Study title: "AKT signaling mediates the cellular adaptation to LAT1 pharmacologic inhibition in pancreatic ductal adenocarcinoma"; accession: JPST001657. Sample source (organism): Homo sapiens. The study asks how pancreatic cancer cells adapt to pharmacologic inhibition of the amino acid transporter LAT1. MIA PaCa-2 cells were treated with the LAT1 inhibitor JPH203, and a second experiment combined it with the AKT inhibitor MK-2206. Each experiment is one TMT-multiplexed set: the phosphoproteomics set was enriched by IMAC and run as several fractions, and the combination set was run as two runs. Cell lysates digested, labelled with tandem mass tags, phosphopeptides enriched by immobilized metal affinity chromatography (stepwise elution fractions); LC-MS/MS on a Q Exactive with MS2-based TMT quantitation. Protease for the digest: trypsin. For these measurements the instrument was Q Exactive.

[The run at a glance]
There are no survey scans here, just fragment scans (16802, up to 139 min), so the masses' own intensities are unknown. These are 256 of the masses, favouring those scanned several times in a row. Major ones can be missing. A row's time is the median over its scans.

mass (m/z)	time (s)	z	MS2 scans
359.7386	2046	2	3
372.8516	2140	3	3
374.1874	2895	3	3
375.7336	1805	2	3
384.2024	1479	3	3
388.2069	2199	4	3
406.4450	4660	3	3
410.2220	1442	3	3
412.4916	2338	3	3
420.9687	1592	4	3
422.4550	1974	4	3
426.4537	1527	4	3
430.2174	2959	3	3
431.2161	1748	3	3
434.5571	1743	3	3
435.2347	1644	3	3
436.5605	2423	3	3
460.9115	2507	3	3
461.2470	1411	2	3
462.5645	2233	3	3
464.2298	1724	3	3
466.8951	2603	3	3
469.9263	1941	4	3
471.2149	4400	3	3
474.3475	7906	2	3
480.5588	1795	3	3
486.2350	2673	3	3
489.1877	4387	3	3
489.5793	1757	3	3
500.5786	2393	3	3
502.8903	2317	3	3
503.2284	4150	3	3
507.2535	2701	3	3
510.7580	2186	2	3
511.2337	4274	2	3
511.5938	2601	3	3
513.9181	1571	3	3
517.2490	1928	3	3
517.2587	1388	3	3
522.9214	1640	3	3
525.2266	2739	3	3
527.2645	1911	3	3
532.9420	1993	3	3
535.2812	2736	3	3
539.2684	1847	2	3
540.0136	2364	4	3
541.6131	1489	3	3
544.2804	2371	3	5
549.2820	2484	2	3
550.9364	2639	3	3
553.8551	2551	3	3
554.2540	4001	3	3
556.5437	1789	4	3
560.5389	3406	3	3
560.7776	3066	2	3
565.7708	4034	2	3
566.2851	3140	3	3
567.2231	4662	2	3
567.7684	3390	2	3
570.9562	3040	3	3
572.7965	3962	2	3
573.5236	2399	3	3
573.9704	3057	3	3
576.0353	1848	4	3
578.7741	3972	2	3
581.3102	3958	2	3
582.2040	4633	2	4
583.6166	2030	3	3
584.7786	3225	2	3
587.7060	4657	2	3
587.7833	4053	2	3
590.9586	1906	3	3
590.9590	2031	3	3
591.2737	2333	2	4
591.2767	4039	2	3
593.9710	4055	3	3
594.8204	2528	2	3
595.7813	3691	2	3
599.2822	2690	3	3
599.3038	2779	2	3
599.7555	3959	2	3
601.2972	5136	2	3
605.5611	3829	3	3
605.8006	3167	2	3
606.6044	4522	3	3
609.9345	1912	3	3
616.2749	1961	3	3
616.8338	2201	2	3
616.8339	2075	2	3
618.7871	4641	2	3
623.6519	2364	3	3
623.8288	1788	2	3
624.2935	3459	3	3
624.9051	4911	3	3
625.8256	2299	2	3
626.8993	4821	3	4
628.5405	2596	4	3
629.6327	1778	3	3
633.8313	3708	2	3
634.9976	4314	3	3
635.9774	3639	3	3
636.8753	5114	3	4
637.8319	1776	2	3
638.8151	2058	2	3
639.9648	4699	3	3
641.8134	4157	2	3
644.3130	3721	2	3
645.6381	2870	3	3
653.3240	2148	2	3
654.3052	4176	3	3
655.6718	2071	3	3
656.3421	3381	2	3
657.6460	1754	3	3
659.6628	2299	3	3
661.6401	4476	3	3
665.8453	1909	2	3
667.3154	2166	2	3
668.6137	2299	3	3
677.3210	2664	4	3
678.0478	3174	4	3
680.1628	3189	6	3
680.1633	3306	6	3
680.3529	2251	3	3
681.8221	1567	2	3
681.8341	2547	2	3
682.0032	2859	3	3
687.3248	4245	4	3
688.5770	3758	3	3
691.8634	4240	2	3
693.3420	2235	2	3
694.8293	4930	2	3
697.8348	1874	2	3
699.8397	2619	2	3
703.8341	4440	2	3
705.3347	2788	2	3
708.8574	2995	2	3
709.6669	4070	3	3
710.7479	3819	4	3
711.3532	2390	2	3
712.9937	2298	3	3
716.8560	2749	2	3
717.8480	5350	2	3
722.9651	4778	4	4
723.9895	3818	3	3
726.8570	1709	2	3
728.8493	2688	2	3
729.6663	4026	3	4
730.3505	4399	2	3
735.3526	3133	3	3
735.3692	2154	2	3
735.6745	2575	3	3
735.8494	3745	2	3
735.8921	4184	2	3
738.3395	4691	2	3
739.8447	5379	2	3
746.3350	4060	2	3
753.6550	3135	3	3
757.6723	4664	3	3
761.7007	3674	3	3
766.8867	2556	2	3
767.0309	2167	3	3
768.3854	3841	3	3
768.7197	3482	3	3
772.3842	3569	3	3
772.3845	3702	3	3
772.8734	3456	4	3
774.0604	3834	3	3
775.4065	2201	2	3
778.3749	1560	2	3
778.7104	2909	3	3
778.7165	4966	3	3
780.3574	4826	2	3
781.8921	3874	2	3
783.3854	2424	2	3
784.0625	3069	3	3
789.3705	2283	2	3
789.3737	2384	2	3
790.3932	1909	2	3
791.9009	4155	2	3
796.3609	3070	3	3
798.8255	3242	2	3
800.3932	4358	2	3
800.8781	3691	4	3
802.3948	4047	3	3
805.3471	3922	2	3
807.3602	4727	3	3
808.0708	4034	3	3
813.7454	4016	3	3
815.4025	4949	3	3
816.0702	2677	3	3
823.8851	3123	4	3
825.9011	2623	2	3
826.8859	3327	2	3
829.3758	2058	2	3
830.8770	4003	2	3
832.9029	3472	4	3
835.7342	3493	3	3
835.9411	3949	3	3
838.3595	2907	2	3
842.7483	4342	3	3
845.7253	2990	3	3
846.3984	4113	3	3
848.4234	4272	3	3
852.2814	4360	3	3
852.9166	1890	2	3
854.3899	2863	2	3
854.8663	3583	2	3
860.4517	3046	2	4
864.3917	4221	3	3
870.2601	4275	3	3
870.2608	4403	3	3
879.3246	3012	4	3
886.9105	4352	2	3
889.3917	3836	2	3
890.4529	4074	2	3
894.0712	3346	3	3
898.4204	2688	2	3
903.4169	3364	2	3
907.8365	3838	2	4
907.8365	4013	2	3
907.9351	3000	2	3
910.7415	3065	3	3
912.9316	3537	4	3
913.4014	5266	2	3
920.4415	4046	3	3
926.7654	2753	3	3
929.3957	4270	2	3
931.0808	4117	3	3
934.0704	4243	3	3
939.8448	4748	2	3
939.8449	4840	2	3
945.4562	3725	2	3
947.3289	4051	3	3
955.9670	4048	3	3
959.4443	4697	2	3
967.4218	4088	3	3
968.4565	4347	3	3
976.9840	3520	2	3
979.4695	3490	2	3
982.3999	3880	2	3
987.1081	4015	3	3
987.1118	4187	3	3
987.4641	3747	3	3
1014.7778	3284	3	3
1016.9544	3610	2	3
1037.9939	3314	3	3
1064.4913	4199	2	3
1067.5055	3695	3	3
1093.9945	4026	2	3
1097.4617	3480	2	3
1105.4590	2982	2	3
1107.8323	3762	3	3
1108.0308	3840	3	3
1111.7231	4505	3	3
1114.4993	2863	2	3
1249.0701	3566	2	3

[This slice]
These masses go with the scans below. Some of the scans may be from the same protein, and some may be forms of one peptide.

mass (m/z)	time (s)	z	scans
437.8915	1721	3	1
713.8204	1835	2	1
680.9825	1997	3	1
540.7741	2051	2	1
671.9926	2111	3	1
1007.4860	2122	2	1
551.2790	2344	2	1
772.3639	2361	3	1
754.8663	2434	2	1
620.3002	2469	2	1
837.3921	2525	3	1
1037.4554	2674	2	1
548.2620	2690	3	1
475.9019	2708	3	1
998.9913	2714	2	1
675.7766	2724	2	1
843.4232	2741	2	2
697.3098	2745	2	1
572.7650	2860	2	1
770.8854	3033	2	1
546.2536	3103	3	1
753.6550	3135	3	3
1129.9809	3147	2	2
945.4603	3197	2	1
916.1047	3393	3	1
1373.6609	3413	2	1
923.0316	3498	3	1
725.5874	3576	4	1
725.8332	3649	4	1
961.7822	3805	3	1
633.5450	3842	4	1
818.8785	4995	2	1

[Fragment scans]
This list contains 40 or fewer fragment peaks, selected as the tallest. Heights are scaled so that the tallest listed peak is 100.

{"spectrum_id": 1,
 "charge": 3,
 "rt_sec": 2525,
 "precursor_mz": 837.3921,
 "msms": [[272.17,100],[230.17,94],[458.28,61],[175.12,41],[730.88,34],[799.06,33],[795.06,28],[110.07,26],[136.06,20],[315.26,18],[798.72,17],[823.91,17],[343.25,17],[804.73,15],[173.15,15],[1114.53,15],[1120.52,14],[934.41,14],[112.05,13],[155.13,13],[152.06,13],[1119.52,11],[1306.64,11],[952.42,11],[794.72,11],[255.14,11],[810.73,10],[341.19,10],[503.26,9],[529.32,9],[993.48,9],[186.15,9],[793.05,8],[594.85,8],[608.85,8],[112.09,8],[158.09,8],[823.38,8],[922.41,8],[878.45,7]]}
Interpreted peaks: 175.12 [y1]; 272.17 [y2]; 343.25 [b1]; 458.28 [b2]; 529.32 [b3]; 608.85 [b7^2]; 730.88 [b9^2]; 823.91 [b11^2]; 158.09 [y1-NH3]; 255.14 [y2-NH3]; 341.19 [y3-H3PO4]; 823.38 [y8-H3PO4]; 952.42 [y9-H3PO4]; 315.26 [a1]; 804.73 [p-H3PO4^3]; 110.07 [immonium H]; 112.09 [immonium R-NH3]; 230.17 [tag ion]
Proposed peptides:
- [TMT6plex]-IDASK[TMT6plex]NEEDEGHSNSS[Phospho]PR, 0.95
From: Heterogeneous nuclear ribonucleoprotein D0 (HNRNPD, Q14103)

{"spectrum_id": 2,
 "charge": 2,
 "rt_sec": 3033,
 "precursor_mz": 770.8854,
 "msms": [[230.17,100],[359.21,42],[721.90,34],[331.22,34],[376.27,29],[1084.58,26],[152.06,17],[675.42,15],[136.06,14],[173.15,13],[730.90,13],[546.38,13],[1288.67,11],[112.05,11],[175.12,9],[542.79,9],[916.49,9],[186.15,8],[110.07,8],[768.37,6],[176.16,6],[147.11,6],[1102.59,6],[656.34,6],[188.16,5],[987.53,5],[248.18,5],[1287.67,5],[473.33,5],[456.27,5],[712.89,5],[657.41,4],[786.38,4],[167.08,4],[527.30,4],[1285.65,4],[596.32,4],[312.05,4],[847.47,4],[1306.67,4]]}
Interpreted peaks: 376.27 [y1]; 546.38 [y3]; 675.42 [y4]; 847.47 [y6]; 359.21 [b1]; 456.27 [b2]; 527.30 [b3]; 657.41 [y4-H2O]; 916.49 [y7-H3PO4]; 987.53 [y8-H3PO4]; 1084.58 [y9-H3PO4]; 542.79 [y9-H3PO4^2]; 596.32 [b4-H3PO4]; 768.37 [b6-H3PO4]; 331.22 [a1]; 721.90 [p-H3PO4^2]; 230.17 [tag ion]
Proposed peptides:
- [TMT6plex]-EPAS[Phospho]GDEGIK[TMT6plex], 0.99
From: Proliferation marker protein Ki-67 (MKI67, P46013)

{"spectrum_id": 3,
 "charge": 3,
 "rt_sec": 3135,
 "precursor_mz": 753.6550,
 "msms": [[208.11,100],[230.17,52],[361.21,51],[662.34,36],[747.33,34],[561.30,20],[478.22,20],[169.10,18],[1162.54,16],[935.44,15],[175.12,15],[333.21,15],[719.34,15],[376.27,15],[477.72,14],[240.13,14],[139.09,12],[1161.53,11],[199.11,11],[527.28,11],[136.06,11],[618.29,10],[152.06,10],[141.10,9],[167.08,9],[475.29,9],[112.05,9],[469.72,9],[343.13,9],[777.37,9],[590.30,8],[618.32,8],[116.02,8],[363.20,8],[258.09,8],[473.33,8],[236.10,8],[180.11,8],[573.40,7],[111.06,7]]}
Interpreted peaks: 175.12 [y1]; 561.30 [y5]; 662.34 [y6]; 777.37 [y7]; 935.44 [y9]; 1161.53 [y11]; 361.21 [b1]; 618.29 [b3]; 747.33 [b4]; 333.21 [a1]; 590.30 [a3]; 719.34 [a4]; 230.17 [tag ion]; 1162.54 [y11 isotope]
Proposed peptides:
- [TMT6plex]-MPC[Carbamidomethyl]ESS[Phospho]PPESADTPTSTR, 0.70
- [TMT6plex]-MPC[Carbamidomethyl]ES[Phospho]SPPESADTPTSTR, 0.25
From: Proliferation marker protein Ki-67 (MKI67, P46013)

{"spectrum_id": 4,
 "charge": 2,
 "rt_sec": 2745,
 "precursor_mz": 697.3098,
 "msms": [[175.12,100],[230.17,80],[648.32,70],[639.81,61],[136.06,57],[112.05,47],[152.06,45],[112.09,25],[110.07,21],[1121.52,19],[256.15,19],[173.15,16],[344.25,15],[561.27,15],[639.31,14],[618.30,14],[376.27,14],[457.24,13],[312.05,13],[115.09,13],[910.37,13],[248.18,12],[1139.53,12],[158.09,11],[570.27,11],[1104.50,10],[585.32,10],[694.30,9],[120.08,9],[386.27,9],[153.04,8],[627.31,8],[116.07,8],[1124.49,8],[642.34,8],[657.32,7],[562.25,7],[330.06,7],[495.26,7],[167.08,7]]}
Interpreted peaks: 175.12 [y1]; 386.27 [b1]; 1104.50 [b7]; 158.09 [y1-NH3]; 694.30 [y6-H3PO4]; 910.37 [y8-H3PO4]; 585.32 [b3-NH3]; 642.34 [b4-NH3]; 1121.52 [b8-H3PO4]; 561.27 [b8-H3PO4^2]; 648.32 [p-H3PO4^2]; 112.09 [immonium R-NH3]; 120.08 [immonium F]; 230.17 [tag ion]
Proposed peptides:
- [TMT6plex]-RSEGFS[Phospho]MDR, 0.99
From: Hepatoma-derived growth factor-related protein 2 (HDGFL2, Q7Z4V5)

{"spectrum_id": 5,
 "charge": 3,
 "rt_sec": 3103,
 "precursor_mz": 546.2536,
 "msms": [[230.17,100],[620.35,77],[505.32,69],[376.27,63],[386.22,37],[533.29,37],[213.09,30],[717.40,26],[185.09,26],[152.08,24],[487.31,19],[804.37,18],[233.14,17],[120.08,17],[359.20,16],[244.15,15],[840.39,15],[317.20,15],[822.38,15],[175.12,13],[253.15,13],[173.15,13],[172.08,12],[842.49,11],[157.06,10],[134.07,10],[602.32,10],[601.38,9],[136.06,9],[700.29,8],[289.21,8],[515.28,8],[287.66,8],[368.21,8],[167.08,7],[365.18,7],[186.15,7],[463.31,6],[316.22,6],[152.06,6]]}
Interpreted peaks: 376.27 [y1]; 505.32 [y2]; 620.35 [y3]; 717.40 [y4]; 359.20 [y4^2]; 317.20 [b1]; 487.31 [y2-H2O]; 386.22 [b2-H3PO4]; 533.29 [b3-H3PO4]; 700.29 [b4-H2O]; 822.38 [b6-H3PO4]; 289.21 [a1]; 185.09 [int. DP-CO]; 213.09 [int. DP]; 120.08 [immonium F]; 230.17 [tag ion]
Proposed peptides:
- [TMT6plex]-SS[Phospho]FSSDPDEK[TMT6plex], 0.95
From: Proliferation marker protein Ki-67 (MKI67, P46013)

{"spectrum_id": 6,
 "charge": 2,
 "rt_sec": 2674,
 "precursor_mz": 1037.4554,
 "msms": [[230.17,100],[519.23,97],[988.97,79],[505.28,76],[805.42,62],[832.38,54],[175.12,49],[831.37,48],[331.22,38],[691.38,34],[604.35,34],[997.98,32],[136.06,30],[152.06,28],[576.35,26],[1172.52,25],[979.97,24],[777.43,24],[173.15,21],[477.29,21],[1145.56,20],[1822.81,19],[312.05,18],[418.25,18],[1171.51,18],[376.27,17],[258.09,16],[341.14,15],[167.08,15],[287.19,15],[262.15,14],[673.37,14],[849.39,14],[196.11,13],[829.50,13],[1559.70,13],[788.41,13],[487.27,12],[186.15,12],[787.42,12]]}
Interpreted peaks: 175.12 [y1]; 262.15 [y2]; 519.23 [y4]; 331.22 [b1]; 418.25 [b2]; 505.28 [b3]; 604.35 [b4]; 691.38 [b5]; 805.42 [b6]; 1145.56 [b9]; 831.37 [y8-H3PO4]; 1171.51 [y11-H3PO4]; 487.27 [b3-H2O]; 673.37 [b5-H2O]; 787.42 [b6-H2O]; 477.29 [a3]; 576.35 [a4]; 777.43 [a6]; 258.09 [int. PC[Carbamidomethyl]]; 341.14 [int. PQD]; 230.17 [tag ion]; 1172.52 [y11-H3PO4 isotope]
Proposed peptides:
- [TMT6plex]-TSSVSNPQDSVGS[Phospho]PC[Carbamidomethyl]SR, 0.85
- [TMT6plex]-TSSVSNPQDS[Phospho]VGSPC[Carbamidomethyl]SR, 0.10
From: Paxillin (PXN, P49023)

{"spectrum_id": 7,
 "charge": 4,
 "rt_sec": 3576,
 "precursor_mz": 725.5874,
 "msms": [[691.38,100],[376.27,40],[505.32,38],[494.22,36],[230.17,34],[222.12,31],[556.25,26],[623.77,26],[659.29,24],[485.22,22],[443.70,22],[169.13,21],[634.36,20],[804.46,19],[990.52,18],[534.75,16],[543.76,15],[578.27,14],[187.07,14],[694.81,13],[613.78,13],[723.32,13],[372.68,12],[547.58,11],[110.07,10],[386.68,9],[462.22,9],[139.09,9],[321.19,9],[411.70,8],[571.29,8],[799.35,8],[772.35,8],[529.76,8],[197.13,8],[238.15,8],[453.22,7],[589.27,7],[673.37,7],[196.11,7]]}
Interpreted peaks: 376.27 [y1]; 505.32 [y2]; 634.36 [y3]; 691.38 [y4]; 804.46 [y5]; 990.52 [y7]; 772.35 [b4]; 386.68 [b4^2]; 443.70 [b5^2]; 494.22 [b6^2]; 543.76 [b7^2]; 623.77 [b8^2]; 659.29 [b9^2]; 694.81 [b10^2]; 723.32 [b11^2]; 673.37 [y4-H2O]; 571.29 [b3-CH4SO]; 485.22 [b6-H2O^2]; 534.75 [b7-H2O^2]; 169.13 [int. PV-CO]; 187.07 [int. GE]; 197.13 [int. PV]; 110.07 [immonium H]; 230.17 [tag ion]
Proposed peptides:
- [TMT6plex]-EM[Oxidation]EHNTVC[Carbamidomethyl]AAGTS[Phospho]PVGEIGEEK[TMT6plex], 0.85
- [TMT6plex]-EM[Oxidation]EHNTVC[Carbamidomethyl]AAGT[Phospho]SPVGEIGEEK[TMT6plex], 0.10
From: Protein SON (SON, P18583)

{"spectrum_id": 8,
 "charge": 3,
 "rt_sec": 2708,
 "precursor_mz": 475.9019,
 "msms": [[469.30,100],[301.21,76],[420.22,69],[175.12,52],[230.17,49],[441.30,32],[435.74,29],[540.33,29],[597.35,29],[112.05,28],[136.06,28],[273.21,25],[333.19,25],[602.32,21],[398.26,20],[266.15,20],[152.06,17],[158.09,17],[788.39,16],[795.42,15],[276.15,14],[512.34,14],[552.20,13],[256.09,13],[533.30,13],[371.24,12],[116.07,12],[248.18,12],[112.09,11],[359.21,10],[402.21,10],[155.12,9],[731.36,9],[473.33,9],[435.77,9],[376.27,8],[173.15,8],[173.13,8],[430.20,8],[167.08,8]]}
Interpreted peaks: 175.12 [y1]; 333.19 [y3]; 420.22 [y4]; 533.30 [y5]; 301.21 [b1]; 398.26 [b2]; 469.30 [b3]; 540.33 [b4]; 597.35 [b5]; 158.09 [y1-NH3]; 402.21 [y4-H2O]; 602.32 [y6-H3PO4]; 731.36 [y7-H3PO4]; 788.39 [y8-H3PO4]; 795.42 [b7-H3PO4]; 273.21 [a1]; 441.30 [a3]; 512.34 [a4]; 112.09 [immonium R-NH3]; 230.17 [tag ion]
Proposed peptides:
- [TMT6plex]-APAAGES[Phospho]LSGTR, 0.99
From: TBC1 domain family member 10A (TBC1D10A, Q9BXI6)

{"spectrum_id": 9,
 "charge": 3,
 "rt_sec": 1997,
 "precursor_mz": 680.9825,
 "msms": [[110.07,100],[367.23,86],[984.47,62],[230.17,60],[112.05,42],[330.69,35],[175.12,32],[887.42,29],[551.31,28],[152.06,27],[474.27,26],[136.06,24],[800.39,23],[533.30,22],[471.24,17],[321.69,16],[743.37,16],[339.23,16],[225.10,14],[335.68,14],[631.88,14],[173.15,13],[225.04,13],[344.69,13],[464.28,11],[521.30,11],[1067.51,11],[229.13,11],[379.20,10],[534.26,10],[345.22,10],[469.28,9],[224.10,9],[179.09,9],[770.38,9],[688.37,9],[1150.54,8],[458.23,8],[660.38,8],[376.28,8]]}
Interpreted peaks: 175.12 [y1]; 345.22 [y3]; 474.27 [y4]; 743.37 [y7]; 800.39 [y8]; 887.42 [y9]; 984.47 [y10]; 367.23 [b1]; 464.28 [b2]; 551.31 [b3]; 688.37 [b4]; 344.69 [b4^2]; 229.13 [y2-NH3]; 1067.51 [y11-H3PO4]; 534.26 [y11-H3PO4^2]; 533.30 [b3-H2O]; 335.68 [b4-H2O^2]; 379.20 [b5-H2O^2]; 339.23 [a1]; 660.38 [a4]; 225.10 [int. SH]; 110.07 [immonium H]; 230.17 [tag ion]
Proposed peptides:
- [TMT6plex]-HPSHSTT[Phospho]PSGPGDEVAR, 0.65
- [TMT6plex]-HPSHS[Phospho]TTPSGPGDEVAR, 0.35
From: Arfaptin-2 (ARFIP2, P53365)

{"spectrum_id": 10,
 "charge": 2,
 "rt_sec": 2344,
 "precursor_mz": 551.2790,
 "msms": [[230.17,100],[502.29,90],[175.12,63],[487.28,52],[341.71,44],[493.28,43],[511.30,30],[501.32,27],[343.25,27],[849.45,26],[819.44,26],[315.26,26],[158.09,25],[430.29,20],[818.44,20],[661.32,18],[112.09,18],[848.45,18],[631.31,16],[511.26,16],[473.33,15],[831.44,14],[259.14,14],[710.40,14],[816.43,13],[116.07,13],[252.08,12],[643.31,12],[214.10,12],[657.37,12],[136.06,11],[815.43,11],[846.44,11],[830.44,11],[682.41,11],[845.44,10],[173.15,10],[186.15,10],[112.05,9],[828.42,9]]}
Interpreted peaks: 175.12 [y1]; 343.25 [b1]; 430.29 [b2]; 501.32 [b3]; 158.09 [y1-NH3]; 259.14 [y2-NH3]; 661.32 [y7-H3PO4]; 657.37 [b5-H3PO4]; 315.26 [a1]; 473.33 [a3]; 502.29 [p-H3PO4^2]; 112.09 [immonium R-NH3]; 230.17 [tag ion]
Proposed peptides:
- [TMT6plex]-ISASS[Phospho]ATR, 0.55
- [TMT6plex]-ISAS[Phospho]SATR, 0.40
From: Paxillin (PXN, P49023)

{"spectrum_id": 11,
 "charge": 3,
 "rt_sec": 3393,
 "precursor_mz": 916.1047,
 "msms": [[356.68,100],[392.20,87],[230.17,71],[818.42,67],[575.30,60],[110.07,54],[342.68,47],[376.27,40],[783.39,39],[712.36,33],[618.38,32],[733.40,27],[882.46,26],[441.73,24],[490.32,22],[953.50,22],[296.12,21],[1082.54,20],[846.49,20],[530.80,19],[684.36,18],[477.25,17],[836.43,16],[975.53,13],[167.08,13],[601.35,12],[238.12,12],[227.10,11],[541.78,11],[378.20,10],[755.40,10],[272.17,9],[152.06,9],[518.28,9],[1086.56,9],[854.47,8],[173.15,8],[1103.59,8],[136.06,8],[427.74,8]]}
Interpreted peaks: 376.27 [y1]; 490.32 [y2]; 618.38 [y3]; 733.40 [y4]; 846.49 [y5]; 975.53 [y6]; 1103.59 [y7]; 518.28 [b4]; 575.30 [b5]; 712.36 [b6]; 356.68 [b6^2]; 783.39 [b7]; 392.20 [b7^2]; 882.46 [b8]; 441.73 [b8^2]; 953.50 [b9]; 477.25 [b9^2]; 1082.54 [b10]; 541.78 [b10^2]; 601.35 [y3-NH3]; 1086.56 [y7-NH3]; 684.36 [a6]; 755.40 [a7]; 854.47 [a8]; 227.10 [int. EP]; 110.07 [immonium H]; 230.17 [tag ion]
Proposed peptides:
- [TMT6plex]-SGGSGHAVAEPAS[Phospho]PEQELDQNK[TMT6plex], 0.99
From: Proliferation marker protein Ki-67 (MKI67, P46013)

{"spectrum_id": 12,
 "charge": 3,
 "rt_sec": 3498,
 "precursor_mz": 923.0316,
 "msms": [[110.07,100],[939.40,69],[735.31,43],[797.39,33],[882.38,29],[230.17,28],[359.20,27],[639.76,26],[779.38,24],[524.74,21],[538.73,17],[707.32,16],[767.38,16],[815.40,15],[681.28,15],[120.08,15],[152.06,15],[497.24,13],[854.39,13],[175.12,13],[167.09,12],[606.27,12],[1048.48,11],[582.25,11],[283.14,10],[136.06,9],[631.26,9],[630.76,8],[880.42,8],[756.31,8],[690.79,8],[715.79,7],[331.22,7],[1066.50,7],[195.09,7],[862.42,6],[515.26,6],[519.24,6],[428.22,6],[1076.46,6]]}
Interpreted peaks: 175.12 [y1]; 359.20 [y3]; 519.24 [b2]; 606.27 [b3]; 735.31 [b4]; 882.38 [b5]; 939.40 [b6]; 1076.46 [b7]; 538.73 [b7^2]; 582.25 [b8^2]; 639.76 [b9^2]; 428.22 [y4-H3PO4]; 515.26 [y5-H3PO4]; 797.39 [y8-H3PO4]; 630.76 [b9-H2O^2]; 681.28 [b10-H2O^2]; 331.22 [a1]; 707.32 [a4]; 854.39 [a5]; 167.09 [int. GH-CO]; 195.09 [int. GH]; 283.14 [int. PGQ]; 110.07 [immonium H]; 120.08 [immonium F]; 230.17 [tag ion]; 631.26 [b9-H2O^2 isotope]
Proposed peptides:
- [TMT6plex]-EC[Carbamidomethyl]SEFGHSDTC[Carbamidomethyl]WM[Oxidation]PGQSS[Phospho]PSR, 0.85
- [TMT6plex]-EC[Carbamidomethyl]SEFGHSDT[Phospho]C[Carbamidomethyl]WM[Oxidation]PGQSSPSR, 0.10
From: Isoform 2 of Protocadherin-1 (PCDH1, Q08174-2)

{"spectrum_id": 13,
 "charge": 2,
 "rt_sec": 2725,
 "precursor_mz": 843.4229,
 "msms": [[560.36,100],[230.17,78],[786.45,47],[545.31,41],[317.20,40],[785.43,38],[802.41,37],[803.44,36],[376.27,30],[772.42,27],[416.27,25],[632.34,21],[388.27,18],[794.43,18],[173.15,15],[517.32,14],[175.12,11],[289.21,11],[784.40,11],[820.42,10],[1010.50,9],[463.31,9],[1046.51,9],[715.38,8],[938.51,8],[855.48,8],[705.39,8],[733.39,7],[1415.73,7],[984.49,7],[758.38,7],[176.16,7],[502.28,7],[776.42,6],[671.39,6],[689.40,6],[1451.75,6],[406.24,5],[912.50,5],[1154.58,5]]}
Interpreted peaks: 376.27 [y1]; 463.31 [y2]; 560.36 [y3]; 689.40 [y4]; 786.45 [y5]; 317.20 [b1]; 416.27 [b2]; 545.31 [b3]; 632.34 [b4]; 733.39 [b5]; 671.39 [y4-H2O]; 855.48 [y6-H3PO4]; 715.38 [b5-H2O]; 802.41 [b6-H3PO4]; 289.21 [a1]; 388.27 [a2]; 517.32 [a3]; 705.39 [a5]; 794.43 [p-H3PO4^2]; 230.17 [tag ion]
Proposed peptides:
- [TMT6plex]-SVESTS[Phospho]PEPSK[TMT6plex], 0.99
From: Protein SON (SON, P18583)

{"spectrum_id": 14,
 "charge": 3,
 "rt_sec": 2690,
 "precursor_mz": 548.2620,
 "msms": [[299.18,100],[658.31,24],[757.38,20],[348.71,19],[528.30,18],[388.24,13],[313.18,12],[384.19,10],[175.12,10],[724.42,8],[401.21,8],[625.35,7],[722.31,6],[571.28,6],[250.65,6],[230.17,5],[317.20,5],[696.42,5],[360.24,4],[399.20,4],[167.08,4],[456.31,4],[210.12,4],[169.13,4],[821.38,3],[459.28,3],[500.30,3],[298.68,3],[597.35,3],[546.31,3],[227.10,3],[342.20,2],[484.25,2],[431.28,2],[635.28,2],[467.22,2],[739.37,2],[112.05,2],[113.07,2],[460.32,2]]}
Interpreted peaks: 175.12 [y1]; 401.21 [y3]; 635.28 [y5]; 722.31 [y6]; 821.38 [y7]; 317.20 [b1]; 388.24 [b2]; 459.28 [b3]; 384.19 [y3-NH3]; 484.25 [y4-CH4SO]; 571.28 [y5-CH4SO]; 658.31 [y6-CH4SO]; 757.38 [y7-CH4SO]; 528.30 [b4-H3PO4]; 625.35 [b5-H3PO4]; 724.42 [b6-H3PO4]; 360.24 [a2]; 431.28 [a3]; 230.17 [tag ion]
Proposed peptides:
- [TMT6plex]-SAAS[Phospho]PVVSSM[Oxidation]PER, 0.99
From: Protein SON (SON, P18583)

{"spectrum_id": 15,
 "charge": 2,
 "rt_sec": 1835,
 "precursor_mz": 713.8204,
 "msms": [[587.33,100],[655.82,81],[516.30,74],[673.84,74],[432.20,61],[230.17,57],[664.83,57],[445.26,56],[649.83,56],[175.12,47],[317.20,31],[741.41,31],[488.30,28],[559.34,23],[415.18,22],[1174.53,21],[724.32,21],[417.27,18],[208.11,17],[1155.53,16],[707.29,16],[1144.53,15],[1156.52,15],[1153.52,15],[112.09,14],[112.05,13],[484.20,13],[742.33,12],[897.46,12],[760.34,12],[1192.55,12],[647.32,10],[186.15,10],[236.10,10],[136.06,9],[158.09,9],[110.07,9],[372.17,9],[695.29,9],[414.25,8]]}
Interpreted peaks: 175.12 [y1]; 432.20 [y3]; 317.20 [b1]; 445.26 [b2]; 516.30 [b3]; 587.33 [b4]; 741.41 [b6]; 158.09 [y1-NH3]; 415.18 [y3-NH3]; 742.33 [y7-H3PO4]; 897.46 [b8-H3PO4]; 417.27 [a2]; 488.30 [a3]; 559.34 [a4]; 664.83 [p-H3PO4^2]; 112.09 [immonium R-NH3]; 230.17 [tag ion]
Proposed peptides:
- [TMT6plex]-SQAAPGSS[Phospho]PC[Carbamidomethyl]R, 0.90
- [TMT6plex]-SQAAPGS[Phospho]SPC[Carbamidomethyl]R, 0.10
From: Actin filament-associated protein 1 (AFAP1, Q8N556)

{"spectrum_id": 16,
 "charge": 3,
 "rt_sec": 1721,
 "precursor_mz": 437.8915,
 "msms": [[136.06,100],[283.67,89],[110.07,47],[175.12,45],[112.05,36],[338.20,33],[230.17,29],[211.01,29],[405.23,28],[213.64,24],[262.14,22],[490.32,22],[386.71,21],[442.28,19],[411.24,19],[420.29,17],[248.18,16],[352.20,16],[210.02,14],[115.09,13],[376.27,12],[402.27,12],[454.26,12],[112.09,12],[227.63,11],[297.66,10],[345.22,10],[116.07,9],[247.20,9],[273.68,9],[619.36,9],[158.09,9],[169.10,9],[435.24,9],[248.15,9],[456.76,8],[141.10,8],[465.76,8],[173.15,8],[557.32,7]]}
Interpreted peaks: 175.12 [y1]; 345.22 [y3]; 442.28 [y4]; 352.20 [b4^2]; 158.09 [y1-NH3]; 557.32 [b3-NH3]; 386.71 [b5-H3PO4^2]; 435.24 [b6-H3PO4^2]; 405.23 [p-H3PO4^3]; 112.09 [immonium R-NH3]; 230.17 [tag ion]
Proposed peptides:
- [TMT6plex]-TRSES[Phospho]PAVR, 0.98
From: DNA (cytosine-5)-methyltransferase 3B (DNMT3B, Q9UBC3)

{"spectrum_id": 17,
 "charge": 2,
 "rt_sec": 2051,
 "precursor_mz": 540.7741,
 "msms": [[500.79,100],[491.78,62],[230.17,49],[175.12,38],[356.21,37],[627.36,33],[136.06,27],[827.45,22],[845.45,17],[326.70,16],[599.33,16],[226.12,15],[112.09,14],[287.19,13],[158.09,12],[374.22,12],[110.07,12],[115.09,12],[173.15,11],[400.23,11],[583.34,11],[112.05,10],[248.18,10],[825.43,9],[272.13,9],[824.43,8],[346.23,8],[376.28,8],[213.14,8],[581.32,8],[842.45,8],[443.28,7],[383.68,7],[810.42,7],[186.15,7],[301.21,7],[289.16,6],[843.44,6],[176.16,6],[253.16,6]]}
Interpreted peaks: 175.12 [y1]; 289.16 [y2]; 627.36 [y5]; 287.19 [b1]; 158.09 [y1-NH3]; 272.13 [y2-NH3]; 356.21 [b2-H3PO4]; 581.32 [b4-H3PO4]; 491.78 [p-H3PO4^2]; 112.09 [immonium R-NH3]; 230.17 [tag ion]
Proposed peptides:
- [TMT6plex]-GS[Phospho]PQINR, 0.99
From: Transmembrane and coiled-coil domains protein 1 (TMCC1, O94876)

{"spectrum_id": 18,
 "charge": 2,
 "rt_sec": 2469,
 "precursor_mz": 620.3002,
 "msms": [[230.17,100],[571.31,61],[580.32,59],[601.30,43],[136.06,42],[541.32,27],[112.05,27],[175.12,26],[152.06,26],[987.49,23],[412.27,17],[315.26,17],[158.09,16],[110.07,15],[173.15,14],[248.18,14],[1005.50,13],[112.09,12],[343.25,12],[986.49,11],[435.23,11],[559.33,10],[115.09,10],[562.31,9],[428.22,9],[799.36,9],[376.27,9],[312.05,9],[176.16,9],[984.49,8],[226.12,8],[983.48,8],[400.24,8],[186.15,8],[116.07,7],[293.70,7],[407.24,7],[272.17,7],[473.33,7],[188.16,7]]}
Interpreted peaks: 175.12 [y1]; 601.30 [y6]; 343.25 [b1]; 158.09 [y1-NH3]; 799.36 [y8-H3PO4]; 412.27 [b2-H3PO4]; 541.32 [b3-H3PO4]; 315.26 [a1]; 571.31 [p-H3PO4^2]; 112.09 [immonium R-NH3]; 230.17 [tag ion]
Proposed peptides:
- [TMT6plex]-LS[Phospho]EPQGSGR, 0.85
From: Holliday junction recognition protein (HJURP, Q8NCD3)

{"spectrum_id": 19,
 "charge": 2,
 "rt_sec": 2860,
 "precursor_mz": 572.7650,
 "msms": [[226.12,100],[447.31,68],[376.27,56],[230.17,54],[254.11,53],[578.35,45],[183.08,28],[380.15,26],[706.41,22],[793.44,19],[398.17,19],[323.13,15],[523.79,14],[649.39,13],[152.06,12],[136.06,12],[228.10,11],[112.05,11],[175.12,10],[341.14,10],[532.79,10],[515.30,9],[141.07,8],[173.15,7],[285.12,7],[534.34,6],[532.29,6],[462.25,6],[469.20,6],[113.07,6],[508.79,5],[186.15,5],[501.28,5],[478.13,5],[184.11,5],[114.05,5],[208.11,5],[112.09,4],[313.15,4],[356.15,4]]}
Interpreted peaks: 376.27 [y1]; 447.31 [y2]; 578.35 [y3]; 649.39 [y4]; 706.41 [y5]; 793.44 [y6]; 114.05 [b1]; 183.08 [b2-H3PO4]; 254.11 [b3-H3PO4]; 341.14 [b4-H3PO4]; 398.17 [b5-H3PO4]; 478.13 [b5-H2O]; 469.20 [b6-H3PO4]; 230.17 [tag ion]
Proposed peptides:
- [Acetyl]-AS[Phospho]ASGAMAK[TMT6plex], 0.99
From: Vesicle-associated membrane protein-associated protein A (VAPA, Q9P0L0)

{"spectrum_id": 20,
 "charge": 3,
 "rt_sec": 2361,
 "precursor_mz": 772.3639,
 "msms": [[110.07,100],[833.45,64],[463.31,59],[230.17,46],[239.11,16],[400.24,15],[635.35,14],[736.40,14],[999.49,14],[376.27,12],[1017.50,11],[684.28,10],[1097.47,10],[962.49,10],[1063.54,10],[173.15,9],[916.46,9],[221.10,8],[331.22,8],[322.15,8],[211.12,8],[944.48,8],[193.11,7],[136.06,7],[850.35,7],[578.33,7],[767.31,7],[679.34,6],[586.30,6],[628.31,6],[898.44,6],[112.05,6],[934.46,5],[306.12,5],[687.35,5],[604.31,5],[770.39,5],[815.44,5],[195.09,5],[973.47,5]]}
Interpreted peaks: 376.27 [y1]; 463.31 [y2]; 578.33 [y3]; 635.35 [y4]; 736.40 [y5]; 833.45 [y6]; 962.49 [y7]; 1063.54 [y8]; 331.22 [b1]; 684.28 [b4]; 815.44 [y6-H2O]; 944.48 [y7-H2O]; 400.24 [b2-H3PO4]; 586.30 [b4-H3PO4]; 687.35 [b5-H3PO4]; 767.31 [b5-H2O]; 916.46 [b7-H3PO4]; 1017.50 [b8-H3PO4]; 1097.47 [b8-H2O]; 628.31 [b10-H3PO4^2]; 211.12 [int. TH-CO]; 221.10 [int. TH-H2O]; 239.11 [int. TH]; 110.07 [immonium H]; 230.17 [tag ion]
Proposed peptides:
- [TMT6plex]-TS[Phospho]GETTQTHTEPTGDSK[TMT6plex], 0.90
From: Proliferation marker protein Ki-67 (MKI67, P46013)

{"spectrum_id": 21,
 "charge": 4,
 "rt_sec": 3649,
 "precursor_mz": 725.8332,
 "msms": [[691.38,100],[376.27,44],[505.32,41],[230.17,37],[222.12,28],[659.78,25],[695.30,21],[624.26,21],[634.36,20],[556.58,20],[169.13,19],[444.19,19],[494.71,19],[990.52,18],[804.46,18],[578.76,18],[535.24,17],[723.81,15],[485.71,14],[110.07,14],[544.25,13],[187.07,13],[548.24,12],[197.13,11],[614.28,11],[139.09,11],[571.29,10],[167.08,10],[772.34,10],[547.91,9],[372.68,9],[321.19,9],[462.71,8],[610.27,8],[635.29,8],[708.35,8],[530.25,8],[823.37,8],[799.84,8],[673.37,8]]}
Against scan 7, this peptide measures about 0.98 Da heavier. Recurring here: that scan's b4, y1, y2, y3, y4, y5 and y7. Shifted by that mass, divided by the ion's charge: that scan's b5^2 to 444.19.
Interpreted peaks: 376.27 [y1]; 505.32 [y2]; 634.36 [y3]; 691.38 [y4]; 804.46 [y5]; 990.52 [y7]; 635.29 [b3]; 772.34 [b4]; 444.19 [b5^2]; 673.37 [y4-H2O]; 571.29 [b3-CH4SO]; 708.35 [b4-CH4SO]; 823.37 [b5-CH4SO]; 485.71 [b6-H3PO4^2]; 535.24 [b7-H3PO4^2]; 169.13 [int. PV-CO]; 187.07 [int. GE]; 197.13 [int. PV]; 110.07 [immonium H]; 230.17 [tag ion]
Proposed peptides:
- [TMT6plex]-EM[Oxidation]EHN[Deamidated]T[Phospho]VC[Carbamidomethyl]AAGTSPVGEIGEEK[TMT6plex], 0.85
From: Protein SON (SON, P18583)

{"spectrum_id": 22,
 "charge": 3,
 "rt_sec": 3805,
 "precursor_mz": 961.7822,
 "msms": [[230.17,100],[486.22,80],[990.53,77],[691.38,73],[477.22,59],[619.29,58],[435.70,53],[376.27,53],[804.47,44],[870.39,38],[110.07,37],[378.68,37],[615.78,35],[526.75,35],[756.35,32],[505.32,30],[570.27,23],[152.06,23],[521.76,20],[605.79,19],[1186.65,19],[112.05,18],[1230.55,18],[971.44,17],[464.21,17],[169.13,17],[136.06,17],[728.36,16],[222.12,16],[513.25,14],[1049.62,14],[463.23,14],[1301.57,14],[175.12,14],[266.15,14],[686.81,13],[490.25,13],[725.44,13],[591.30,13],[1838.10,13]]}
Relative to scan 7, the neutral mass is about 16.00 Da lighter. Shared peaks include that scan's y1, y2, y4, y5 and y7. Moved by the same mass, divided by the ion's charge: scan 7's b4 to 756.35, b4^2 to 378.68, b5^2 to 435.70, b6^2 to 486.22, b8^2 to 615.78.
Interpreted peaks: 376.27 [y1]; 505.32 [y2]; 691.38 [y4]; 804.47 [y5]; 990.53 [y7]; 1186.65 [y9]; 490.25 [b2]; 619.29 [b3]; 756.35 [b4]; 378.68 [b4^2]; 870.39 [b5]; 435.70 [b5^2]; 971.44 [b6]; 486.22 [b6^2]; 1230.55 [b8]; 615.78 [b8^2]; 1301.57 [b9]; 686.81 [b10^2]; 477.22 [b6-H2O^2]; 526.75 [b7-H2O^2]; 591.30 [a3]; 728.36 [a4]; 110.07 [immonium H]; 230.17 [tag ion]
Proposed peptides:
- [TMT6plex]-EMEHNTVC[Carbamidomethyl]AAGTS[Phospho]PVGEIGEEK[TMT6plex], 0.85
- [TMT6plex]-EMEHNTVC[Carbamidomethyl]AAGT[Phospho]SPVGEIGEEK[TMT6plex], 0.10
From: Protein SON (SON, P18583)

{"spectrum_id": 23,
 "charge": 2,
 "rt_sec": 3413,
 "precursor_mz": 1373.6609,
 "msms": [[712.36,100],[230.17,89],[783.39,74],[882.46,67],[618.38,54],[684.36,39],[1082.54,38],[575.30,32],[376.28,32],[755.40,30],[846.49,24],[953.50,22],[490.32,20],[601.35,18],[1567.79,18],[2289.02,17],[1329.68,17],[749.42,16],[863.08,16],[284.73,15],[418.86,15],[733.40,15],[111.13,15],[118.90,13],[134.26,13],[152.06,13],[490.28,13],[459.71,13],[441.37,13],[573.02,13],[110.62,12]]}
Same neutral mass as scan 11, in a different charge state and at about the same time. Recurring here: scan 11's b8, b9, b10, y1, y2, y3, y4 and y5.
Interpreted peaks: 376.28 [y1]; 490.32 [y2]; 618.38 [y3]; 733.40 [y4]; 846.49 [y5]; 1329.68 [y9]; 575.30 [b5]; 712.36 [b6]; 783.39 [b7]; 882.46 [b8]; 953.50 [b9]; 1082.54 [b10]; 601.35 [y3-NH3]; 684.36 [a6]; 755.40 [a7]; 230.17 [tag ion]
Proposed peptides:
- [TMT6plex]-SGGSGHAVAEPAS[Phospho]PEQELDQNK[TMT6plex], 0.99
From: Proliferation marker protein Ki-67 (MKI67, P46013)

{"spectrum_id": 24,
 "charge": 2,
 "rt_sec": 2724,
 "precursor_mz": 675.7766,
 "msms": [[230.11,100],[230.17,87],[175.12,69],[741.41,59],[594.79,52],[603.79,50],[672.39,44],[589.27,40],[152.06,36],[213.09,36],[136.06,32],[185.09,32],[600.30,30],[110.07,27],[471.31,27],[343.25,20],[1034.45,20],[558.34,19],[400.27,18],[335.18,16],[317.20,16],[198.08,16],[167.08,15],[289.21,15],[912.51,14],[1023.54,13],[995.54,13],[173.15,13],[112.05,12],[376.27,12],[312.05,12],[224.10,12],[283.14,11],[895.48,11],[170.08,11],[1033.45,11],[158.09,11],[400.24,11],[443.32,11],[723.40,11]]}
Interpreted peaks: 175.12 [y1]; 589.27 [y5]; 317.20 [b1]; 158.09 [y1-NH3]; 289.21 [a1]; 230.17 [tag ion]
Proposed peptides:
- [TMT6plex]-SMM[Oxidation]S[Phospho]PMADR, 0.45
- [TMT6plex]-SM[Oxidation]MS[Phospho]PMADR, 0.40
From: Protein SON (SON, P18583)

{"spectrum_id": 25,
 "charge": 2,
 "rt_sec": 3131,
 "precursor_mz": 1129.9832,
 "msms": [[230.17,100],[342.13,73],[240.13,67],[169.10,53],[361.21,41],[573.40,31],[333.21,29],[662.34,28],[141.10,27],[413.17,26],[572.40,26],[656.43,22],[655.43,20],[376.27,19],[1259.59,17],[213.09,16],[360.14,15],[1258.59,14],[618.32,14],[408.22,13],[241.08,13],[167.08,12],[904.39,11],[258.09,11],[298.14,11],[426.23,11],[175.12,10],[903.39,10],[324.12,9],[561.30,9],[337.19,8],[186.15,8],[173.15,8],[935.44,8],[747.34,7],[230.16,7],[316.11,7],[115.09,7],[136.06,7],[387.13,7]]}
Interpreted peaks: 175.12 [y1]; 561.30 [y5]; 662.34 [y6]; 935.44 [y9]; 1258.59 [y12]; 361.21 [b1]; 747.34 [b4]; 903.39 [b6-H3PO4]; 333.21 [a1]; 230.17 [tag ion]; 1259.59 [y12 isotope]
Proposed peptides:
- [TMT6plex]-MPC[Carbamidomethyl]ESS[Phospho]PPESADTPTSTR, 0.65
- [TMT6plex]-MPC[Carbamidomethyl]ES[Phospho]SPPESADTPTSTR, 0.25
From: Proliferation marker protein Ki-67 (MKI67, P46013)

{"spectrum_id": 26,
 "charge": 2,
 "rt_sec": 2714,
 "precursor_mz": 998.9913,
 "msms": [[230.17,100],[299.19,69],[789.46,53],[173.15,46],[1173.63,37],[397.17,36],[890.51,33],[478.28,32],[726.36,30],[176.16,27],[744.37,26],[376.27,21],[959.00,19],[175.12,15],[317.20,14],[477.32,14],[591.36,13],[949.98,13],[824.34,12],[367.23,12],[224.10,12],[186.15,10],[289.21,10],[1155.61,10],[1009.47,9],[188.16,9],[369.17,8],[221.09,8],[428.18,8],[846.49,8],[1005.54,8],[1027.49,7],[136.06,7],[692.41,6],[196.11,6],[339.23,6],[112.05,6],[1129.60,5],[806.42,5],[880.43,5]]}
Interpreted peaks: 376.27 [y1]; 477.32 [y2]; 591.36 [y3]; 692.41 [y4]; 789.46 [y5]; 890.51 [y6]; 1005.54 [y7]; 1173.63 [y9]; 397.17 [b1]; 824.34 [b5]; 1155.61 [y9-H2O]; 726.36 [b5-H3PO4]; 1009.47 [b8-H3PO4]; 369.17 [a1]; 428.18 [int. PQSD]; 230.17 [tag ion]
Proposed peptides:
- [TMT6plex]-S[Phospho]PQSDPADTPTNTK[TMT6plex], 0.85
From: Proliferation marker protein Ki-67 (MKI67, P46013)

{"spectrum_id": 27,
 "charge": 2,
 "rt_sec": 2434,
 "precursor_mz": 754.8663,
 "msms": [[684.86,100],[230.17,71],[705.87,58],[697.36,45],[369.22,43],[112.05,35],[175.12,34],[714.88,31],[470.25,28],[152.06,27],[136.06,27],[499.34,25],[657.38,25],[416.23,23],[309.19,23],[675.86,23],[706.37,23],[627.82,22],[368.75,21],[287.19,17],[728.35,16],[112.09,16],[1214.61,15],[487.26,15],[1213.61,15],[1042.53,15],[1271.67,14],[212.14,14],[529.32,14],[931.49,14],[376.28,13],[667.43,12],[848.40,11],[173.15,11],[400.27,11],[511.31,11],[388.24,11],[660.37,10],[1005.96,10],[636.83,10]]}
Interpreted peaks: 175.12 [y1]; 369.22 [y3]; 287.19 [b1]; 416.23 [b2]; 529.32 [b3]; 657.38 [b4]; 487.26 [b6^2]; 1042.53 [b7-H3PO4]; 388.24 [a2]; 705.87 [p-H3PO4^2]; 112.09 [immonium R-NH3]; 230.17 [tag ion]
Proposed peptides:
- [TMT6plex]-GELQC[Carbamidomethyl]RS[Phospho]PPR, 0.99
From: TBC1 domain family member 10A (TBC1D10A, Q9BXI6)

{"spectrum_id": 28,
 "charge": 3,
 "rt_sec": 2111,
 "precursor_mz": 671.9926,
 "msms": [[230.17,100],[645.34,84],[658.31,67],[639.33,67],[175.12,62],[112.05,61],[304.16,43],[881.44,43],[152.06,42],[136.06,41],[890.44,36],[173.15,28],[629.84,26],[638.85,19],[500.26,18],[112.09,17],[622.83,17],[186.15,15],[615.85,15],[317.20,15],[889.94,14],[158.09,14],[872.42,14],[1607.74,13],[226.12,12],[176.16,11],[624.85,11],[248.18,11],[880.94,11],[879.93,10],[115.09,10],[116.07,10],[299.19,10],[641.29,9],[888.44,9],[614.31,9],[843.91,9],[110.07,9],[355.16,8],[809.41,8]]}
Interpreted peaks: 175.12 [y1]; 304.16 [y2]; 658.31 [y5]; 317.20 [b1]; 614.31 [b9^2]; 158.09 [y1-NH3]; 641.29 [y5-NH3]; 629.84 [b10-H3PO4^2]; 639.33 [p-H3PO4^3]; 355.16 [int. EPQ]; 112.09 [immonium R-NH3]; 230.17 [tag ion]
Proposed peptides:
- [TMT6plex]-SGS[Phospho]GGGSAK[TMT6plex]EPQEER, 0.55
- [TMT6plex]-SGSGGGS[Phospho]AK[TMT6plex]EPQEER, 0.25
- [TMT6plex]-S[Phospho]GSGGGSAK[TMT6plex]EPQEER, 0.05
From: Serine/threonine-protein kinase WNK1 (WNK1, Q9H4A3)

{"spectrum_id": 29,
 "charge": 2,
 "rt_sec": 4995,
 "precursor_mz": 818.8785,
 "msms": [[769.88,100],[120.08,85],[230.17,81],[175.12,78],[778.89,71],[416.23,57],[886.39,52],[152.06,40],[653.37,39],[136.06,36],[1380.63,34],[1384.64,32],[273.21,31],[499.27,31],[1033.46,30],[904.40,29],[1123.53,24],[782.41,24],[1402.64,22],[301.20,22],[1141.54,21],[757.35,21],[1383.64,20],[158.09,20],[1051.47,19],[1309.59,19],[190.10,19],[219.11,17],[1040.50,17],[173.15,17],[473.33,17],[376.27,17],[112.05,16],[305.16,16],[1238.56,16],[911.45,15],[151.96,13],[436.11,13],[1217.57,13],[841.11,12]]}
Interpreted peaks: 175.12 [y1]; 653.37 [y5]; 782.41 [y6]; 1040.50 [y8]; 301.20 [b1]; 416.23 [b2]; 158.09 [y1-NH3]; 305.16 [y2-NH3]; 1123.53 [y9-H3PO4]; 1238.56 [y10-H3PO4]; 499.27 [b3-H3PO4]; 757.35 [b5-H3PO4]; 886.39 [b6-H3PO4]; 1033.46 [b7-H3PO4]; 1217.57 [b9-H3PO4]; 273.21 [a1]; 769.88 [p-H3PO4^2]; 219.11 [int. AF]; 120.08 [immonium F]; 230.17 [tag ion]
Proposed peptides:
- [TMT6plex]-ADT[Phospho]EEEFLAFR, 0.99
From: Proliferation marker protein Ki-67 (MKI67, P46013)

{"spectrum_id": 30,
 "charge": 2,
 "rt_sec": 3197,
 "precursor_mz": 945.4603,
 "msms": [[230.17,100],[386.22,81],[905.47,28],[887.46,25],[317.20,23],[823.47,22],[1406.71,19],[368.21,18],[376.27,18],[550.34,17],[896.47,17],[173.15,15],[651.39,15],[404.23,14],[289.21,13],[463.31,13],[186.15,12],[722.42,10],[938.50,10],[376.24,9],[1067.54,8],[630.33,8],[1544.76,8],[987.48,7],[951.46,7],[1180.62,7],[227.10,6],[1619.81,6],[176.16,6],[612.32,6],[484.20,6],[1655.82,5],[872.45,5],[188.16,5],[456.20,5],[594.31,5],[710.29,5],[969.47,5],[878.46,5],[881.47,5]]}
Interpreted peaks: 376.27 [y1]; 463.31 [y2]; 550.34 [y3]; 651.39 [y4]; 722.42 [y5]; 823.47 [y6]; 938.50 [y7]; 1067.54 [y8]; 1180.62 [y9]; 1406.71 [y11]; 317.20 [b1]; 484.20 [b2]; 710.29 [b4]; 386.22 [b2-H3PO4]; 612.32 [b4-H3PO4]; 969.47 [b7-H3PO4]; 289.21 [a1]; 456.20 [a2]; 896.47 [p-H3PO4^2]; 227.10 [int. PE]; 230.17 [tag ion]
Proposed peptides:
- [TMT6plex]-SS[Phospho]PELEDTATSSK[TMT6plex], 0.99
From: Proliferation marker protein Ki-67 (MKI67, P46013)

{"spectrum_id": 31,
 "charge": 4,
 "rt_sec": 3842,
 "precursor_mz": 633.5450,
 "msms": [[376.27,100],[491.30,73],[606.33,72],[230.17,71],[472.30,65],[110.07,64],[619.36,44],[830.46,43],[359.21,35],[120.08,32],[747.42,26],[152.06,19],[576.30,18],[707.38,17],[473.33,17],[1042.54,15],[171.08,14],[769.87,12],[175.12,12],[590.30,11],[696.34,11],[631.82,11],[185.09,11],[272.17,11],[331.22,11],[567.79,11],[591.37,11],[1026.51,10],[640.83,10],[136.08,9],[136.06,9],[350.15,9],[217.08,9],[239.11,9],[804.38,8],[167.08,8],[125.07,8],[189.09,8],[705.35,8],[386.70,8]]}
Interpreted peaks: 376.27 [y1]; 491.30 [y2]; 606.33 [y3]; 707.38 [y4]; 359.21 [b1]; 472.30 [b2]; 619.36 [b3]; 747.42 [b4]; 830.46 [b5-H3PO4]; 1042.54 [b7-H3PO4]; 590.30 [b8-H3PO4^2]; 640.83 [b9-H3PO4^2]; 705.35 [b10-H3PO4^2]; 769.87 [b11-H3PO4^2]; 331.22 [a1]; 591.37 [a3]; 171.08 [int. ST-H2O]; 189.09 [int. ST]; 217.08 [int. ES]; 239.11 [int. HT]; 350.15 [int. PDH]; 110.07 [immonium H]; 120.08 [immonium F]; 230.17 [tag ion]
Proposed peptides:
- [TMT6plex]-ELFQT[Phospho]PDHTEESTTDDK[TMT6plex], 0.98
From: Proliferation marker protein Ki-67 (MKI67, P46013)

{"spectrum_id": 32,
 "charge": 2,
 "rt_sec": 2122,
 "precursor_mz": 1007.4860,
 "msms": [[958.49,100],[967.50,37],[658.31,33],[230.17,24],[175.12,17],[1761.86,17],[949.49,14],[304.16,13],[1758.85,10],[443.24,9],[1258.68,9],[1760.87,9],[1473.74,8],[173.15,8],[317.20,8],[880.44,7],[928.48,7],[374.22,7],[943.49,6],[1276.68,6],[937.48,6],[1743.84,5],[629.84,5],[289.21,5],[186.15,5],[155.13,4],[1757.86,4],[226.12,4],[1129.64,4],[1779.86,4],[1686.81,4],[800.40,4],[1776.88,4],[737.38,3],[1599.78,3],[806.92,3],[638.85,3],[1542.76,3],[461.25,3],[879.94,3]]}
Interpreted peaks: 175.12 [y1]; 304.16 [y2]; 658.31 [y5]; 1473.74 [y12]; 737.38 [y12^2]; 317.20 [b1]; 374.22 [b2]; 1542.76 [y13-H3PO4]; 1599.78 [y14-H3PO4]; 800.40 [y14-H3PO4^2]; 443.24 [b3-H3PO4]; 1129.64 [b9-H3PO4]; 1258.68 [b10-H3PO4]; 629.84 [b10-H3PO4^2]; 806.92 [b13-H3PO4^2]; 289.21 [a1]; 958.49 [p-H3PO4^2]; 226.12 [int. PQ]; 230.17 [tag ion]
Proposed peptides:
- [TMT6plex]-SGS[Phospho]GGGSAK[TMT6plex]EPQEER, 0.95
- [TMT6plex]-SGSGGGS[Phospho]AK[TMT6plex]EPQEER, 0.05
From: Serine/threonine-protein kinase WNK1 (WNK1, Q9H4A3)

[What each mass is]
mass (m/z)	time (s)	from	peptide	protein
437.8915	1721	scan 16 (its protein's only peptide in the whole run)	[TMT6plex]-TRSES[Phospho]PAVR	DNMT3B (rests on one peptide)
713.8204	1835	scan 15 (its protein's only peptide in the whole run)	[TMT6plex]-SQAAPGSS[Phospho]PC[Carbamidomethyl]R (site uncertain)	AFAP1 (rests on one peptide)
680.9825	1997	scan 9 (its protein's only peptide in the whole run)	[TMT6plex]-HPSHSTT[Phospho]PSGPGDEVAR (site uncertain)	ARFIP2 (rests on one peptide)
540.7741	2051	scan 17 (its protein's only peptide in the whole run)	[TMT6plex]-GS[Phospho]PQINR	TMCC1 (rests on one peptide)
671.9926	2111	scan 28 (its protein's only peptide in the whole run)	[TMT6plex]-SGS[Phospho]GGGSAK[TMT6plex]EPQEER (site uncertain)	WNK1 (rests on one peptide)
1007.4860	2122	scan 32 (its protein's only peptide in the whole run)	[TMT6plex]-SGS[Phospho]GGGSAK[TMT6plex]EPQEER (site uncertain)	WNK1 (rests on one peptide)
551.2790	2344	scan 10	[TMT6plex]-ISASS[Phospho]ATR (site uncertain)	PXN
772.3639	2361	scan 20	[TMT6plex]-TS[Phospho]GETTQTHTEPTGDSK[TMT6plex]	MKI67
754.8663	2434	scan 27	[TMT6plex]-GELQC[Carbamidomethyl]RS[Phospho]PPR	TBC1D10A
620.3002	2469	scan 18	[TMT6plex]-LS[Phospho]EPQGSGR	HJURP
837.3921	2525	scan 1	[TMT6plex]-IDASK[TMT6plex]NEEDEGHSNSS[Phospho]PR	HNRNPD
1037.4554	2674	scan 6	[TMT6plex]-TSSVSNPQDSVGS[Phospho]PC[Carbamidomethyl]SR (site uncertain)	PXN
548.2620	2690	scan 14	[TMT6plex]-SAAS[Phospho]PVVSSM[Oxidation]PER	SON
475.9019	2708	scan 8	[TMT6plex]-APAAGES[Phospho]LSGTR	TBC1D10A
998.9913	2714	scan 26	[TMT6plex]-S[Phospho]PQSDPADTPTNTK[TMT6plex]	MKI67
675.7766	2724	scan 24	[TMT6plex]-SMM[Oxidation]S[Phospho]PMADR (site uncertain)	SON
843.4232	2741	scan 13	[TMT6plex]-SVESTS[Phospho]PEPSK[TMT6plex]	SON
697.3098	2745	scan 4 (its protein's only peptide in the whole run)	[TMT6plex]-RSEGFS[Phospho]MDR	HDGFL2 (rests on one peptide)
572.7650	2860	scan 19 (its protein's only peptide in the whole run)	[Acetyl]-AS[Phospho]ASGAMAK[TMT6plex]	VAPA (rests on one peptide)
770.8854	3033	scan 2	[TMT6plex]-EPAS[Phospho]GDEGIK[TMT6plex]	MKI67
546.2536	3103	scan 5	[TMT6plex]-SS[Phospho]FSSDPDEK[TMT6plex]	MKI67
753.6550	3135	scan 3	[TMT6plex]-MPC[Carbamidomethyl]ESS[Phospho]PPESADTPTSTR (site uncertain)	MKI67
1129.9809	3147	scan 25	[TMT6plex]-MPC[Carbamidomethyl]ESS[Phospho]PPESADTPTSTR (site uncertain)	MKI67
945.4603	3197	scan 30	[TMT6plex]-SS[Phospho]PELEDTATSSK[TMT6plex]	MKI67
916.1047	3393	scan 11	[TMT6plex]-SGGSGHAVAEPAS[Phospho]PEQELDQNK[TMT6plex]	MKI67
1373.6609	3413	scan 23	[TMT6plex]-SGGSGHAVAEPAS[Phospho]PEQELDQNK[TMT6plex]	MKI67
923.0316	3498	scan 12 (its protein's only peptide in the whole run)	[TMT6plex]-EC[Carbamidomethyl]SEFGHSDTC[Carbamidomethyl]WM[Oxidation]PGQSS[Phospho]PSR (site uncertain)	PCDH1 (rests on one peptide)
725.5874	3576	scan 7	[TMT6plex]-EM[Oxidation]EHNTVC[Carbamidomethyl]AAGTS[Phospho]PVGEIGEEK[TMT6plex] (site uncertain)	SON
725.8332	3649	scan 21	[TMT6plex]-EM[Oxidation]EHN[Deamidated]T[Phospho]VC[Carbamidomethyl]AAGTSPVGEIGEEK[TMT6plex]	SON
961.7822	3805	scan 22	[TMT6plex]-EMEHNTVC[Carbamidomethyl]AAGTS[Phospho]PVGEIGEEK[TMT6plex] (site uncertain)	SON
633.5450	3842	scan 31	[TMT6plex]-ELFQT[Phospho]PDHTEESTTDDK[TMT6plex]	MKI67
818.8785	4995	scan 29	[TMT6plex]-ADT[Phospho]EEEFLAFR	MKI67

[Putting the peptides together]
- Scans 2, 3, 5, 11, 20, 23, 25, 26, 29, 30 and 31: 9 peptides of Proliferation marker protein Ki-67 (MKI67, P46013). These scans cover residues 127-136, 296-317, 1371-1388, 1762-1772, 1861-1874, 2081-2097, 2504-2520, 2635-2644 and 2827-2839 of its 3256 residues.
- Scans 6 and 10: 2 peptides of Paxillin (PXN, P49023). These scans cover residues 94-110 and 257-264 of its 591 residues.
- Scans 7, 13, 14, 21, 22 and 24: 4 peptides of Protein SON (SON, P18583). These scans cover residues 278-288, 1073-1081, 1544-1565 and 1766-1778 of its 2426 residues.
- Scans 8 and 27: 2 peptides of TBC1 domain family member 10A (TBC1D10A, Q9BXI6). These scans cover residues 12-23 and 377-386 of its 508 residues.